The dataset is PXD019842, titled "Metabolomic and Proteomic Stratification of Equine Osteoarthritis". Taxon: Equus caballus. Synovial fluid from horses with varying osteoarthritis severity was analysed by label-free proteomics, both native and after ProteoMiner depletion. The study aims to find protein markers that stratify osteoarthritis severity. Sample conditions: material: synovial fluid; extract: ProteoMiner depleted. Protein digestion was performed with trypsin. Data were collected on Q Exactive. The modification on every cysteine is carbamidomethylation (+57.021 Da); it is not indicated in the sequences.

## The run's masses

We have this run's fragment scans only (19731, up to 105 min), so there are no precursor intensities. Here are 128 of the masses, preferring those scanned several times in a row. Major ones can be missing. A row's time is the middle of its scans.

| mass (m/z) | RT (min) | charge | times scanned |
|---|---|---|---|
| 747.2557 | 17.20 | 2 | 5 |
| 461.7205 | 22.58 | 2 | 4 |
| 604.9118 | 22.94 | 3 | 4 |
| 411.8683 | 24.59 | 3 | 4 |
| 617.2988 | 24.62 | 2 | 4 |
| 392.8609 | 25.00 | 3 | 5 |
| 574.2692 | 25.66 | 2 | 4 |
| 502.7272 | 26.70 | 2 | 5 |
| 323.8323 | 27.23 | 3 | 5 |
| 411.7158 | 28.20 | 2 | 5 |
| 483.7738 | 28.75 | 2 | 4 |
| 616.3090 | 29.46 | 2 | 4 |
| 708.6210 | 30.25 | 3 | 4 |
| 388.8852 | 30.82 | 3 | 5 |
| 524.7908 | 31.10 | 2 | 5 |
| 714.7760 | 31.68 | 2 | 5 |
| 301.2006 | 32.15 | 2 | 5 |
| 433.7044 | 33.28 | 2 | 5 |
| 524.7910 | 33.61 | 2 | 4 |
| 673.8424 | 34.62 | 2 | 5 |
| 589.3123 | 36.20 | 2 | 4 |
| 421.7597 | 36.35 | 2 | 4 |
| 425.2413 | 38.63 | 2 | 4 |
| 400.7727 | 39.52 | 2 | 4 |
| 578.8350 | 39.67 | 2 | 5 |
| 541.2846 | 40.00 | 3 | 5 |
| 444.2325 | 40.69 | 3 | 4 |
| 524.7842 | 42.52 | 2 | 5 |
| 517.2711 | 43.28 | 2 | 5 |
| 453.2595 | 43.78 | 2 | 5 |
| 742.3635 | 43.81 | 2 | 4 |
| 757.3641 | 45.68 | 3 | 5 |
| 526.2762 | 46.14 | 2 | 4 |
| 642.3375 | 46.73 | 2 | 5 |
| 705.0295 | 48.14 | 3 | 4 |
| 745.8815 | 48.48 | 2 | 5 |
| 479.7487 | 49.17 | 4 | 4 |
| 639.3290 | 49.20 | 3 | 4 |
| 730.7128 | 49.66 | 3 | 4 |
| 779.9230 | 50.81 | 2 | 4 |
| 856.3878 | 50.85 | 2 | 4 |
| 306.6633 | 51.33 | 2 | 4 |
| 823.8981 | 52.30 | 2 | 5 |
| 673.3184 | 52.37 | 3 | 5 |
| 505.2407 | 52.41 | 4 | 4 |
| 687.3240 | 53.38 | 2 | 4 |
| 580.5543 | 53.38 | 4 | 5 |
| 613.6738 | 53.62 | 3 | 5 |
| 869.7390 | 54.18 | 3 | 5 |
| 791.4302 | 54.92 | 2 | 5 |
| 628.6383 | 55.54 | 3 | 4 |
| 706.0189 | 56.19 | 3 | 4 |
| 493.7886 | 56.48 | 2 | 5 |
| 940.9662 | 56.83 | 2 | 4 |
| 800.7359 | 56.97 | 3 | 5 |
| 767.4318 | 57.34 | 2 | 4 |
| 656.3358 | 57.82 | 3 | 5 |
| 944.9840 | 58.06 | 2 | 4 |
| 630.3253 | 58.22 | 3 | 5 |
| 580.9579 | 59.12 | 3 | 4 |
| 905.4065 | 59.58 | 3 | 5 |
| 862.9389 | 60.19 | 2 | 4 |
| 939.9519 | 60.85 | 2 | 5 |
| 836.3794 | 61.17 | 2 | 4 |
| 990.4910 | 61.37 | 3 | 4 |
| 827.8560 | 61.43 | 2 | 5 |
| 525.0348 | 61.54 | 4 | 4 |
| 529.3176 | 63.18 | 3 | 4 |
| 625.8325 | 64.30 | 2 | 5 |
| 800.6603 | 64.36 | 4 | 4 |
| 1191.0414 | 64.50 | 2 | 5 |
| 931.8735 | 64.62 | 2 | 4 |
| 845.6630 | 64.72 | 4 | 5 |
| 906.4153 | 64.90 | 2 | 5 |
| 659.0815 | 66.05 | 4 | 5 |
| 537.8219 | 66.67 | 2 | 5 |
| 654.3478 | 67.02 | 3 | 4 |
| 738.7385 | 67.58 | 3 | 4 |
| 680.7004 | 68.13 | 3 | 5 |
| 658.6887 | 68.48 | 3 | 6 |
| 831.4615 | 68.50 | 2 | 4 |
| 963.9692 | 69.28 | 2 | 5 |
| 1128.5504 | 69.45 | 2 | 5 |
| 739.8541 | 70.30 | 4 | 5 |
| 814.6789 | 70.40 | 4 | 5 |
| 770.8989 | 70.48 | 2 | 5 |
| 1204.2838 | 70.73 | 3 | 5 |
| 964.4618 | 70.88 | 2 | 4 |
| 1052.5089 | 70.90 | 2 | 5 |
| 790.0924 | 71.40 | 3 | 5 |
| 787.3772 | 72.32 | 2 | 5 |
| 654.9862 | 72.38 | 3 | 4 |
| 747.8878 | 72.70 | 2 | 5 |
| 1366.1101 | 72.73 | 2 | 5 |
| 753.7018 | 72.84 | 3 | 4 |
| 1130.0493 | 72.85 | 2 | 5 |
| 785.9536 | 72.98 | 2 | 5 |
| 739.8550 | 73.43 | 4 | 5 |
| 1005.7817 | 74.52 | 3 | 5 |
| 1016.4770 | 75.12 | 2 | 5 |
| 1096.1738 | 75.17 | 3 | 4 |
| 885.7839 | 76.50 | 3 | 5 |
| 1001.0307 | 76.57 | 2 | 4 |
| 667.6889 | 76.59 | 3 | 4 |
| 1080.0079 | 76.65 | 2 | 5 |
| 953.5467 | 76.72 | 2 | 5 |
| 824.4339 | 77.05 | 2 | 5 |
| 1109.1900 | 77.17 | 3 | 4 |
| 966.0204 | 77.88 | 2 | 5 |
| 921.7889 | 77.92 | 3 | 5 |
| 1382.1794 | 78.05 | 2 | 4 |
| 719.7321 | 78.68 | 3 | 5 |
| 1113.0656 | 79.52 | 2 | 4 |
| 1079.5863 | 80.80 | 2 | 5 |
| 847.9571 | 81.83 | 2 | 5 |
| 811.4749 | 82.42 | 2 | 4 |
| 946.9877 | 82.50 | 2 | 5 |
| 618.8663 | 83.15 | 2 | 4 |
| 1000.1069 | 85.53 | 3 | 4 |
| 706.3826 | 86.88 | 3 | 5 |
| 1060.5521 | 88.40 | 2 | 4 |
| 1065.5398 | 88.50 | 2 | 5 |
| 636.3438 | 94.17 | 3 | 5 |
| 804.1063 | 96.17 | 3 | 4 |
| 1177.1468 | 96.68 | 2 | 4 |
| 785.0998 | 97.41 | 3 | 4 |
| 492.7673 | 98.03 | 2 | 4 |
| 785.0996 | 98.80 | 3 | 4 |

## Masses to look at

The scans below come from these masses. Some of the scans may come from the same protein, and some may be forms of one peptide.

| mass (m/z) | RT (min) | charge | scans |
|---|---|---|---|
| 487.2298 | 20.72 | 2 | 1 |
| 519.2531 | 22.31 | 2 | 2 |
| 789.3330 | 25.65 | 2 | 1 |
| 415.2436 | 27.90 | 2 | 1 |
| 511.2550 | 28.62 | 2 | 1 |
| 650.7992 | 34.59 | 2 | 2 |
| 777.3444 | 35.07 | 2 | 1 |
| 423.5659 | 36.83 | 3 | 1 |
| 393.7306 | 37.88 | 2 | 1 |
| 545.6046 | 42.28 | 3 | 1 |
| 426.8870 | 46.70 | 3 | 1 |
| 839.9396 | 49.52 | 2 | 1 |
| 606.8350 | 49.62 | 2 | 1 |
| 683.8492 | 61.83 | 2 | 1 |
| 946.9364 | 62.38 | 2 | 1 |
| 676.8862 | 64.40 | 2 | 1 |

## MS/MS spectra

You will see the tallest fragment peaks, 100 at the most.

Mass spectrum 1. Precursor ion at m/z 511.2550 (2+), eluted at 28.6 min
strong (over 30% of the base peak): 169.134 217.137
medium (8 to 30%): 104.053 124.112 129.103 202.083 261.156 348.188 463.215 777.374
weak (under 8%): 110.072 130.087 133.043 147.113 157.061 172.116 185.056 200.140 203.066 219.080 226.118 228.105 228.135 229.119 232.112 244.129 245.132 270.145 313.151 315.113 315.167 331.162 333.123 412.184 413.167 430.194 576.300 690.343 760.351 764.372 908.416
Assigned peaks:
y1: 147.113
y2: 261.156
y3: 348.188
y4: 463.215
y4++: 232.112
y5: 576.300
y6: 690.343
y7: 777.374
y8: 908.416
b2: 245.132
y1-H2O: 129.103
y1-NH3: 130.087
y2-NH3: 244.129
y3-NH3: 331.162
y7-NH3: 760.351
a2: 217.137
internal DS-H2O: 185.056
internal NL-CO: 200.140
internal SN: 202.083
internal DS: 203.066
internal MS: 219.080
internal NL: 228.135
internal LD: 229.119
internal MSN-H2O: 315.113
internal SNL: 315.167
internal MSN: 333.123
internal SNLD: 430.194
Imm-M: 104.053
Sequence: LMSNLDSNK
Confidence in the match: 99%
From: Protein S100 (S100A4, F6UF75)

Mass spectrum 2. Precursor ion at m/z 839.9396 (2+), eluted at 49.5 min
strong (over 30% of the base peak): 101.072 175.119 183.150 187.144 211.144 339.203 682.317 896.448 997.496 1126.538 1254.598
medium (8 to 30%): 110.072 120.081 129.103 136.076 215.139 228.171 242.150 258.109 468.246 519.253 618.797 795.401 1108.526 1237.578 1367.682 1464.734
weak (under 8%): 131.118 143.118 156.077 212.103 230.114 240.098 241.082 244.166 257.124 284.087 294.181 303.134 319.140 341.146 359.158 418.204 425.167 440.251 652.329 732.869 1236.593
Assigned peaks:
y1: 175.119
y3: 418.204
y4: 519.253
y5: 682.317
y6: 795.401
y7: 896.448
y8: 997.496
y9: 1126.538
y10: 1254.598
y11: 1367.682
y12: 1464.734
y12++: 732.869
b2: 215.139
y9-H2O: 1108.526
y10-H2O: 1236.593
y10-NH3: 1237.578
y10-H2O++: 618.797
b3-H2O: 294.181
a2: 187.144
internal IP-CO: 183.150
internal IP: 211.144
internal TQ-H2O: 212.103
internal TQ: 230.114
internal QE-H2O: 240.098
internal LQ: 242.150
internal QE: 258.109
internal PLQ: 339.203
internal QET-H2O: 341.146
internal QET: 359.158
internal PLQE: 468.246
Imm-Q: 101.072
Imm-Y: 136.076
Sequence: TIPLQETTLYTQDR
Confidence in the match: 99%
From: Palmitoyl-protein thioesterase 1 (PPT1, A0A3Q2HPS3)

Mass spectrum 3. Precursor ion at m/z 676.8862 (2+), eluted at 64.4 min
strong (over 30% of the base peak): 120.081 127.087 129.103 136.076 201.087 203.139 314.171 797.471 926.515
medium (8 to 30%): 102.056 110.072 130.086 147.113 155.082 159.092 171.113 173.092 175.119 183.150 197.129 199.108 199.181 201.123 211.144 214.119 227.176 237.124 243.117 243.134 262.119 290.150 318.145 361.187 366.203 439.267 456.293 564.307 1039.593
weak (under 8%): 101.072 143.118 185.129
Assigned peaks:
y1: 175.119
y4: 456.293
y7: 797.471
y8: 926.515
y9: 1039.593
b2: 201.087
b3: 314.171
y4-NH3: 439.267
a2: 173.092
Imm-E: 102.056
Sequence: AELLEPLMPAIR
Confidence in the match: 99%
From: Coatomer subunit beta (COPB1, F6YZP7)

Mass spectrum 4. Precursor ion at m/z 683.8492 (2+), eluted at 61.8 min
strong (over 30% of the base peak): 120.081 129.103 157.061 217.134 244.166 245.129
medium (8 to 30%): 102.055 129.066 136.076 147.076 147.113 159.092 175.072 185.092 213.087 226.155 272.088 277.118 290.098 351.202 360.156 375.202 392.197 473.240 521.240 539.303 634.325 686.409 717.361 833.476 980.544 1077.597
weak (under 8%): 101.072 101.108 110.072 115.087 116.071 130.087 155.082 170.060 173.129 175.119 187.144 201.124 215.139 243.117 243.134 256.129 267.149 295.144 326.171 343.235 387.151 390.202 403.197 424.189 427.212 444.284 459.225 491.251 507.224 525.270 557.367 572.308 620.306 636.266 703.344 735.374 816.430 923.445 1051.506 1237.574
Assigned peaks:
y1: 147.113
y2: 244.166
y3: 343.235
y4: 444.284
y5: 557.367
y6: 686.409
y7: 833.476
y8: 980.544
y9: 1077.597
y9++: 539.303
b2: 175.072
b3: 290.098
b4: 387.151
y1-H2O: 129.103
y1-NH3: 130.087
y2-H2O: 226.155
b2-H2O: 157.061
b3-H2O: 272.088
a2: 147.076
internal TV-CO: 173.129
internal DP-CO: 185.092
internal IT-CO: 187.144
internal TV: 201.124
internal DP: 213.087
internal IT: 215.139
internal PF-CO: 217.134
internal EI: 243.134
internal PF: 245.129
internal FF-CO: 267.149
internal FE: 277.118
internal FF: 295.144
internal DPF: 360.156
internal FEI: 390.202
internal PFF: 392.197
internal FFE: 424.189
internal FEIT: 491.251
internal DPFF: 507.224
internal PFFE: 521.240
internal PFFEI: 634.325
internal PFFEIT: 735.374
Imm-K: 101.108
Imm-E: 102.055
Imm-F: 120.081
Sequence: SSDPFFEITVPK
Confidence in the match: 99%
From: Apolipoprotein B (APOB, A0A3Q2HRX3)

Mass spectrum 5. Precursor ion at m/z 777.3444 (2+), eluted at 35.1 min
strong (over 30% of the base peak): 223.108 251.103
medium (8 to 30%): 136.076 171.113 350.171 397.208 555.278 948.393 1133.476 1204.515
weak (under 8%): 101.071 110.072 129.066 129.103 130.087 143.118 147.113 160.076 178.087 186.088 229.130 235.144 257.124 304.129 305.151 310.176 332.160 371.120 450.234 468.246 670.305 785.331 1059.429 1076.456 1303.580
Assigned peaks:
y1: 147.113
y2: 310.176
y3: 397.208
y4: 468.246
y5: 555.278
y6: 670.305
y7: 785.331
y8: 948.393
y9: 1076.456
y10: 1133.476
y11: 1204.515
y12: 1303.580
b2: 251.103
b3: 350.171
y1-H2O: 129.103
y1-NH3: 130.087
y4-H2O: 450.234
y9-NH3: 1059.429
b3-H2O: 332.160
a2: 223.108
internal AG: 129.066
internal VA-CO: 143.118
internal VA: 171.113
internal GQ: 186.088
internal AGQ: 257.124
Imm-Q: 101.071
Imm-Y: 136.076
Sequence: SYVAGQYDDSASYK
Confidence in the match: 99%
From: Glucose-6-phosphate 1-dehydrogenase (G6PD, F7DMG5)

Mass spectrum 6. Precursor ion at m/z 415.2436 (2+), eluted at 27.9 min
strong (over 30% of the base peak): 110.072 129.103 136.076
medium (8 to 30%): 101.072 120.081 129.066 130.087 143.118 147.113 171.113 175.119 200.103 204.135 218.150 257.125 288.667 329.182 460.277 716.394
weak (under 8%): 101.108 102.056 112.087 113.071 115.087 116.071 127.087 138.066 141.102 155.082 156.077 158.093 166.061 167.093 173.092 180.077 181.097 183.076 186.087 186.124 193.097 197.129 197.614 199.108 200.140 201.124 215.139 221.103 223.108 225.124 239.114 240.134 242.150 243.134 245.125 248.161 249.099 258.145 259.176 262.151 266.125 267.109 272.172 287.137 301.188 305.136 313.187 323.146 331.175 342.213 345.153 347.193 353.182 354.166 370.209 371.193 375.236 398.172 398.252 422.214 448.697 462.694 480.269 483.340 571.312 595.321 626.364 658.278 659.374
Assigned peaks:
y1: 147.113
y2: 218.150
y3: 347.193
y4: 460.277
y6: 659.374
y7: 716.394
b2: 171.113
b3: 242.150
b4: 370.209
y1-H2O: 129.103
y1-NH3: 130.087
y2-H2O: 200.140
y2-NH3: 201.124
y3-H2O: 329.182
y5-NH3: 571.312
b4-NH3: 353.182
a2: 143.118
a4: 342.213
internal GAQ: 257.125
internal AQL: 313.187
internal QLE: 371.193
Imm-Q: 101.072
Imm-K: 101.108
Imm-E: 102.056
Sequence: LGAQLEAK
Confidence in the match: 99%
From: Guanylate binding protein 1 (GBP1, F7D8W6)

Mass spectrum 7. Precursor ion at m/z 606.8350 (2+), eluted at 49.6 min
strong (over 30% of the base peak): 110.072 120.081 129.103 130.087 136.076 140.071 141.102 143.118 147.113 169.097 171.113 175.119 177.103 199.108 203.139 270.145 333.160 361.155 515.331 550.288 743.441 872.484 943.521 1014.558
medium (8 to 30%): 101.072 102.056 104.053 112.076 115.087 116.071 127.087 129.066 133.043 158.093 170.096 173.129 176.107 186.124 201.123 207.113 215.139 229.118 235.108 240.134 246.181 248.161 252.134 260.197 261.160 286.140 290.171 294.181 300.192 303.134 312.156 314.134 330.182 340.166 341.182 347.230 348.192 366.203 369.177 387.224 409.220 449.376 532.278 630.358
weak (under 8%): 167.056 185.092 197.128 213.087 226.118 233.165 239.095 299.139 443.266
Assigned peaks:
y1: 175.119
y5: 515.331
y6: 630.358
y7: 743.441
y8: 872.484
y9: 943.521
y10: 1014.558
b2: 199.108
b3: 270.145
b4: 341.182
y1-NH3: 158.093
b3-H2O: 252.134
a2: 171.113
internal PAA: 240.134
internal LDG: 286.140
internal PAAE: 369.177
Imm-E: 102.056
Sequence: TPAAELDGLVAR
Confidence in the match: 99%
From: 2'-5'-oligoadenylate synthase 3 (OAS3, A0A3Q2HTX9)

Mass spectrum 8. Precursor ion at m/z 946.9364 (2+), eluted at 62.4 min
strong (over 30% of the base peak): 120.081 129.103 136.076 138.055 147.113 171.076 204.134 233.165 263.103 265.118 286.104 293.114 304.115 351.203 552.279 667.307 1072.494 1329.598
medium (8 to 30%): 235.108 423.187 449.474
Assigned peaks:
y1: 147.113
y2: 204.134
y3: 351.203
y6: 552.279
y7: 667.307
y10: 1072.494
y12: 1329.598
b3: 304.115
y1-H2O: 129.103
b2-H2O: 171.076
b3-H2O: 286.104
internal DF-CO: 235.108
internal DF: 263.103
internal EY-CO: 265.118
internal EY: 293.114
Imm-F: 120.081
Imm-Y: 136.076
Sequence: STDFLEQEYLDSGGFGK
Confidence in the match: 99%
From: Receptor-interacting serine/threonine-protein kinase 1 (RIPK1, F6RUM0)

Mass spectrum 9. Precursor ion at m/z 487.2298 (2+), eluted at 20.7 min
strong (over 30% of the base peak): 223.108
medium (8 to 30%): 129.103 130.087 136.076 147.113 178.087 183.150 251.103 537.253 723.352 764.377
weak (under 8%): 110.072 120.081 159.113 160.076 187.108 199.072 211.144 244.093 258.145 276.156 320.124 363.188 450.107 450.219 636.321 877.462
Assigned peaks:
y1: 147.113
y2: 276.156
y3: 363.188
y4: 450.219
y5: 537.253
y6: 636.321
y7: 723.352
b2: 251.103
y1-H2O: 129.103
y1-NH3: 130.087
y2-H2O: 258.145
b3-H2O: 320.124
a2: 223.108
internal SV-CO: 159.113
internal SV: 187.108
Imm-Y: 136.076
Sequence: SYSVSSSEK
Confidence in the match: 99%
From: Cathepsin B (CTSB, A0A3Q2LB56)

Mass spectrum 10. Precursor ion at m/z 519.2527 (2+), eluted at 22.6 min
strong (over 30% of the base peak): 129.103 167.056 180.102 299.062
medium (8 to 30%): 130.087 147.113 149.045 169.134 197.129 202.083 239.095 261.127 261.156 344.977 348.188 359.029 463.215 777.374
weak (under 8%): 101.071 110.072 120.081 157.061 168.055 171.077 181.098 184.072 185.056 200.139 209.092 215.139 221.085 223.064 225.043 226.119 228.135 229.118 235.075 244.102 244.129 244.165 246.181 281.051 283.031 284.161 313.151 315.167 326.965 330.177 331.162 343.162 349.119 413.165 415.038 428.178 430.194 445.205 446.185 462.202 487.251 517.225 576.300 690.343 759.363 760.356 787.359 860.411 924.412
Compared with scan 1, this peptide measures about 16.00 Da heavier. Recurring here: that scan's y1, y2, y3, y4, y5, y6 and y7. Shifted by that mass: scan 1's b2 to 261.127, y8 to 924.412.
Assigned peaks:
y1: 147.113
y2: 261.156
y3: 348.188
y4: 463.215
y5: 576.300
y6: 690.343
y7: 777.374
y8: 924.412
b2: 261.127
b4: 462.202
y1-H2O: 129.103
y1-NH3: 130.087
y2-NH3: 244.129
y3-H2O: 330.177
y3-NH3: 331.162
y4-H2O: 445.205
y4-NH3: 446.185
y7-H2O: 759.363
y8-CH4SO: 860.411
b2-CH4SO: 197.129
b3-CH4SO: 284.161
precursor-CH4SO++: 487.251
internal SNL: 315.167
internal NLD: 343.162
internal M[Oxidation]SN: 349.119
internal SNLD: 430.194
Sequence: LM[Oxidation]SNLDSNK
Confidence in the match: 99%
From: Protein S100 (S100A4, F6UF75)

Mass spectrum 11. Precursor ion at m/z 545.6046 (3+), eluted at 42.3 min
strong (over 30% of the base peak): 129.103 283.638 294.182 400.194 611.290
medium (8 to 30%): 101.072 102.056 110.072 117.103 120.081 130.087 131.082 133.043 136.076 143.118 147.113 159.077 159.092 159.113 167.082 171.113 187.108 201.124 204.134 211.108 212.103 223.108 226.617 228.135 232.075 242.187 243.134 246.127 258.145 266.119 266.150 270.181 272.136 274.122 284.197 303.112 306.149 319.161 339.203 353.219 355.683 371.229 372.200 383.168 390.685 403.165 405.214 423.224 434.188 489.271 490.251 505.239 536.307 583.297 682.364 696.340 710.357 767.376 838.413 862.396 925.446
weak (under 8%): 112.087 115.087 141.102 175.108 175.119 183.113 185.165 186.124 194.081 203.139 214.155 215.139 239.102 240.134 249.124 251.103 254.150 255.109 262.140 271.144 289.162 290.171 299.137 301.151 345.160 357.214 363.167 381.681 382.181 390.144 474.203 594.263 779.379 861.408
Assigned peaks:
y1: 147.113
y2: 294.182
y3: 423.224
y4: 536.307
y5: 696.340
y6: 767.376
y7: 838.413
y8: 925.446
b2: 272.136
b3: 400.194
b4++: 249.124
b5: 611.290
b5++: 306.149
b6: 710.357
b6++: 355.683
y1-H2O: 129.103
y1-NH3: 130.087
y3-H2O: 405.214
b2-NH3: 255.109
b3-H2O: 382.181
b3-NH3: 383.168
b5-NH3: 594.263
b7-H2O: 779.379
b7-NH3++: 390.685
a3: 372.200
a5: 583.297
a6: 682.364
internal VSA-H2O: 240.134
internal VSA: 258.145
internal NVS: 301.151
internal AAC: 303.112
internal ACL: 345.160
internal SAAC: 390.144
internal CLE: 403.165
internal ACLE: 474.203
Imm-Q: 101.072
Imm-E: 102.056
Imm-R-NH3: 112.087
Imm-F: 120.081
Imm-C(cam): 133.043
Sequence: RDQPNVSAACLEFK
Confidence in the match: 99%
From: Cartilage intermediate layer protein (CILP, F7C2J3)

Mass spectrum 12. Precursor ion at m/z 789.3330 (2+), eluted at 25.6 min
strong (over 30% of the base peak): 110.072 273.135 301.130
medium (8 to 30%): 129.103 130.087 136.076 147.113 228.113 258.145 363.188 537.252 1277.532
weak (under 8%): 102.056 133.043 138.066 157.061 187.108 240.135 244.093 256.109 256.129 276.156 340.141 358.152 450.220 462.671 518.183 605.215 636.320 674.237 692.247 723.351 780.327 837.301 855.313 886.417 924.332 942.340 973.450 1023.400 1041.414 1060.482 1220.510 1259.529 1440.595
Relative to scan 9, this peptide measures about 604.21 Da heavier. The peaks in common include that scan's y1, y2, y3, y4, y5, y6 and y7. Shifted by that mass: that scan's b2 to 855.313 (b7 here).
Assigned peaks:
y1: 147.113
y2: 276.156
y3: 363.188
y4: 450.220
y5: 537.252
y6: 636.320
y7: 723.351
y8: 886.417
y9: 973.450
y10: 1060.482
y11: 1220.510
y12: 1277.532
y13: 1440.595
b2: 301.130
b3: 358.152
b4: 518.183
b5: 605.215
b6: 692.247
b7: 855.313
b8: 942.340
b9: 1041.414
y1-H2O: 129.103
y1-NH3: 130.087
y2-H2O: 258.145
y12-H2O: 1259.529
b3-H2O: 340.141
b6-H2O: 674.237
b7-H2O: 837.301
b8-H2O: 924.332
b8-H2O++: 462.671
b9-H2O: 1023.400
a2: 273.135
precursor-H2O++: 780.327
internal SV: 187.108
Imm-E: 102.056
Imm-H: 110.072
Imm-C(cam): 133.043
Imm-Y: 136.076
Sequence: HYGCSSYSVSSSEK
Confidence in the match: 99%
From: Cathepsin B (CTSB, A0A3Q2LB56)

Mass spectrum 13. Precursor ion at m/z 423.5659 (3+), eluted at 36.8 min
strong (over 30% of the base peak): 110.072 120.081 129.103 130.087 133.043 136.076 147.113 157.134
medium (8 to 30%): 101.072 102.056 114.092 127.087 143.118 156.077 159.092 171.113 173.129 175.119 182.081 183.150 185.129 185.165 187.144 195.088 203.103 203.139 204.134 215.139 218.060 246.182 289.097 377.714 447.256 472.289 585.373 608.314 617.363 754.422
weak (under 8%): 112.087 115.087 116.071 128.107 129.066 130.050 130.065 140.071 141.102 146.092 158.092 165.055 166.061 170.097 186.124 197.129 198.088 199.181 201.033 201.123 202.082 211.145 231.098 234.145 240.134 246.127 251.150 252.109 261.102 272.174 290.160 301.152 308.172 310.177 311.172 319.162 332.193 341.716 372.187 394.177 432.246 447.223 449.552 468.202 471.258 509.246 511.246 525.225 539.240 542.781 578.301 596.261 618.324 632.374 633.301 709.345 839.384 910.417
Assigned peaks:
y1: 147.113
y2: 246.182
y4: 447.256
y6: 617.363
y7: 754.422
y7++: 377.714
y10++: 542.781
y11++: 578.301
b2: 185.129
b7: 709.345
y1-H2O: 129.103
y1-NH3: 130.087
a2: 157.134
internal AGC: 289.097
internal SNV: 301.152
internal IHG: 308.172
internal GLSN: 372.187
internal GCIH: 468.202
Imm-H: 110.072
Imm-C(cam): 133.043
Sequence: LAGCIHGLSNVK
Confidence in the match: 99%
From: Isocitrate dehydrogenase [NADP] (IDH2, A0A5F5PUT8)

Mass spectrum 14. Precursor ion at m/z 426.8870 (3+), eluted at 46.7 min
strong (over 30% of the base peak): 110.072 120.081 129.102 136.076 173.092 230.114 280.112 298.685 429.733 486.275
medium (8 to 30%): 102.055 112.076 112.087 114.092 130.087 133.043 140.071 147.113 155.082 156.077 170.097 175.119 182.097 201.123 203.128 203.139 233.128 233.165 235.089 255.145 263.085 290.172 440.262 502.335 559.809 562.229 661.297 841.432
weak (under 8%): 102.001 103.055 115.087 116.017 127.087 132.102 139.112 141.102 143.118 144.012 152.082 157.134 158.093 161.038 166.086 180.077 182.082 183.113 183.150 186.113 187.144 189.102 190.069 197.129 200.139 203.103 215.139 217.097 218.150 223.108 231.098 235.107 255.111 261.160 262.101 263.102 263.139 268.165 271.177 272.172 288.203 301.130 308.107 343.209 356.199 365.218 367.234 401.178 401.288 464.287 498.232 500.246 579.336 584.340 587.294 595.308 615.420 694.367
Assigned peaks:
y1: 175.119
y2: 272.172
y3: 343.209
y4: 440.262
y5++: 298.685
y6++: 356.199
y7++: 429.733
y8++: 486.275
y9++: 559.809
b2: 308.107
y1-NH3: 158.093
y2-NH3: 255.145
y5-NH3: 579.336
y5-NH3++: 290.172
y6-NH3: 694.367
y7-NH3: 841.432
a1: 133.043
a2: 280.112
Imm-R-NH3: 112.087
Imm-F: 120.081
Sequence: CFIFDRPAPR
Confidence in the match: 99%
From: Guanylate binding protein 1 (GBP1, F7D8W6)

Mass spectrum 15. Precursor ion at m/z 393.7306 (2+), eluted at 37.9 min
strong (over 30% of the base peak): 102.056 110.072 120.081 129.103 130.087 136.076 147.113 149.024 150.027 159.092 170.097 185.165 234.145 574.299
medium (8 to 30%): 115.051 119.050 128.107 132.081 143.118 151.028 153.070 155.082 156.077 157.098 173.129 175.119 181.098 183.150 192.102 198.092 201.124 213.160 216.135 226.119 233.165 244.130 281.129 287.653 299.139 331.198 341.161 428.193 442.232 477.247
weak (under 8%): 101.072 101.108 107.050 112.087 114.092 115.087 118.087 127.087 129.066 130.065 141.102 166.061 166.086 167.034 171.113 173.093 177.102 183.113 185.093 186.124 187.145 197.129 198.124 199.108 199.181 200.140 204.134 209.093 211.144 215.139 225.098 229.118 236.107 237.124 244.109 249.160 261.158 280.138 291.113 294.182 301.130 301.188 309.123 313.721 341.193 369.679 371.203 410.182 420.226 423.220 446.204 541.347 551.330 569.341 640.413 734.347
Assigned peaks:
y1: 147.113
y2: 234.145
y3: 420.226
y4: 477.247
y5: 574.299
y5++: 287.653
b2: 213.160
y1-H2O: 129.103
y1-NH3: 130.087
y2-H2O: 216.135
a2: 185.165
internal PGW: 341.161
internal PGWS: 428.193
Imm-K: 101.108
Imm-W: 159.092
Sequence: LVPGWSK
Confidence in the match: 98%
From: Isocitrate dehydrogenase [NADP] (IDH2, A0A5F5PUT8)

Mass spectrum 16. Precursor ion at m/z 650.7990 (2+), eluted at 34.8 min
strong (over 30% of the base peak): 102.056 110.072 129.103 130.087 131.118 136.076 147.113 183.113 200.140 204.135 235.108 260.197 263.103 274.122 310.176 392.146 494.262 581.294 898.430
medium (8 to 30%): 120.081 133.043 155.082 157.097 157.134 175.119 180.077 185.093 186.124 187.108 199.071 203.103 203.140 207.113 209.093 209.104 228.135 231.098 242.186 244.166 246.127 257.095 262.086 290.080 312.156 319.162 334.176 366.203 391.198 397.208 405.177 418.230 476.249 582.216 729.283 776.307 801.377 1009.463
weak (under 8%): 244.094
Assigned peaks:
y1: 147.113
y2: 310.176
y3: 397.208
y4: 494.262
y5: 581.294
y7: 801.377
y8: 898.430
b2: 274.122
y1-H2O: 129.103
y1-NH3: 130.087
y4-H2O: 476.249
y9-H2O: 1009.463
a2: 246.127
internal PGYS: 405.177
Imm-E: 102.056
Imm-C(cam): 133.043
Imm-Y: 136.076
Sequence: ICEPGYSPSYK
Confidence in the match: 99%
From: Cathepsin B (CTSB, A0A3Q2LB56)

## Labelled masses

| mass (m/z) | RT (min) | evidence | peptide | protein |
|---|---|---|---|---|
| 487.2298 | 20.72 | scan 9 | SYSVSSSEK | CTSB |
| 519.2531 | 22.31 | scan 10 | LM[Oxidation]SNLDSNK | S100A4 |
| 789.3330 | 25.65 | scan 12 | HYGCSSYSVSSSEK | CTSB |
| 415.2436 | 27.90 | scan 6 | LGAQLEAK | GBP1 |
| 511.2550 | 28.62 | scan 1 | LMSNLDSNK | S100A4 |
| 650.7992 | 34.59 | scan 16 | ICEPGYSPSYK | CTSB |
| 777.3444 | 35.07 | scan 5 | SYVAGQYDDSASYK | G6PD |
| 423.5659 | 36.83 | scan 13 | LAGCIHGLSNVK | IDH2 |
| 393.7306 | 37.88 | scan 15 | LVPGWSK | IDH2 |
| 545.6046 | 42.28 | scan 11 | RDQPNVSAACLEFK | CILP |
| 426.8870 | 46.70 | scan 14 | CFIFDRPAPR | GBP1 |
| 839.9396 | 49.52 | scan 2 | TIPLQETTLYTQDR | PPT1 |
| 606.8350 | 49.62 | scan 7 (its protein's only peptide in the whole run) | TPAAELDGLVAR | OAS3 (rests on one peptide) |
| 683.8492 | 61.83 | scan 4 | SSDPFFEITVPK | APOB |
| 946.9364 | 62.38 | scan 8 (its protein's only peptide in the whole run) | STDFLEQEYLDSGGFGK | RIPK1 (rests on one peptide) |
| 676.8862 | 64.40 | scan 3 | AELLEPLMPAIR | COPB1 |

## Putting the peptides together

- Scans 6 and 14: 2 peptides of Guanylate binding protein 1 (GBP1, F7D8W6). These scans cover residues 233-242 and 382-389 of its 594 residues.
- Scans 9, 12 and 16: 3 peptides of Cathepsin B (CTSB, A0A3Q2LB56). These scans cover residues 255-265 and 269-282 of its 384 residues.
- Scans 13 and 15: 2 peptides of Isocitrate dehydrogenase [NADP] (IDH2, A0A5F5PUT8). These scans cover residues 180-186 and 435-446 of its 472 residues.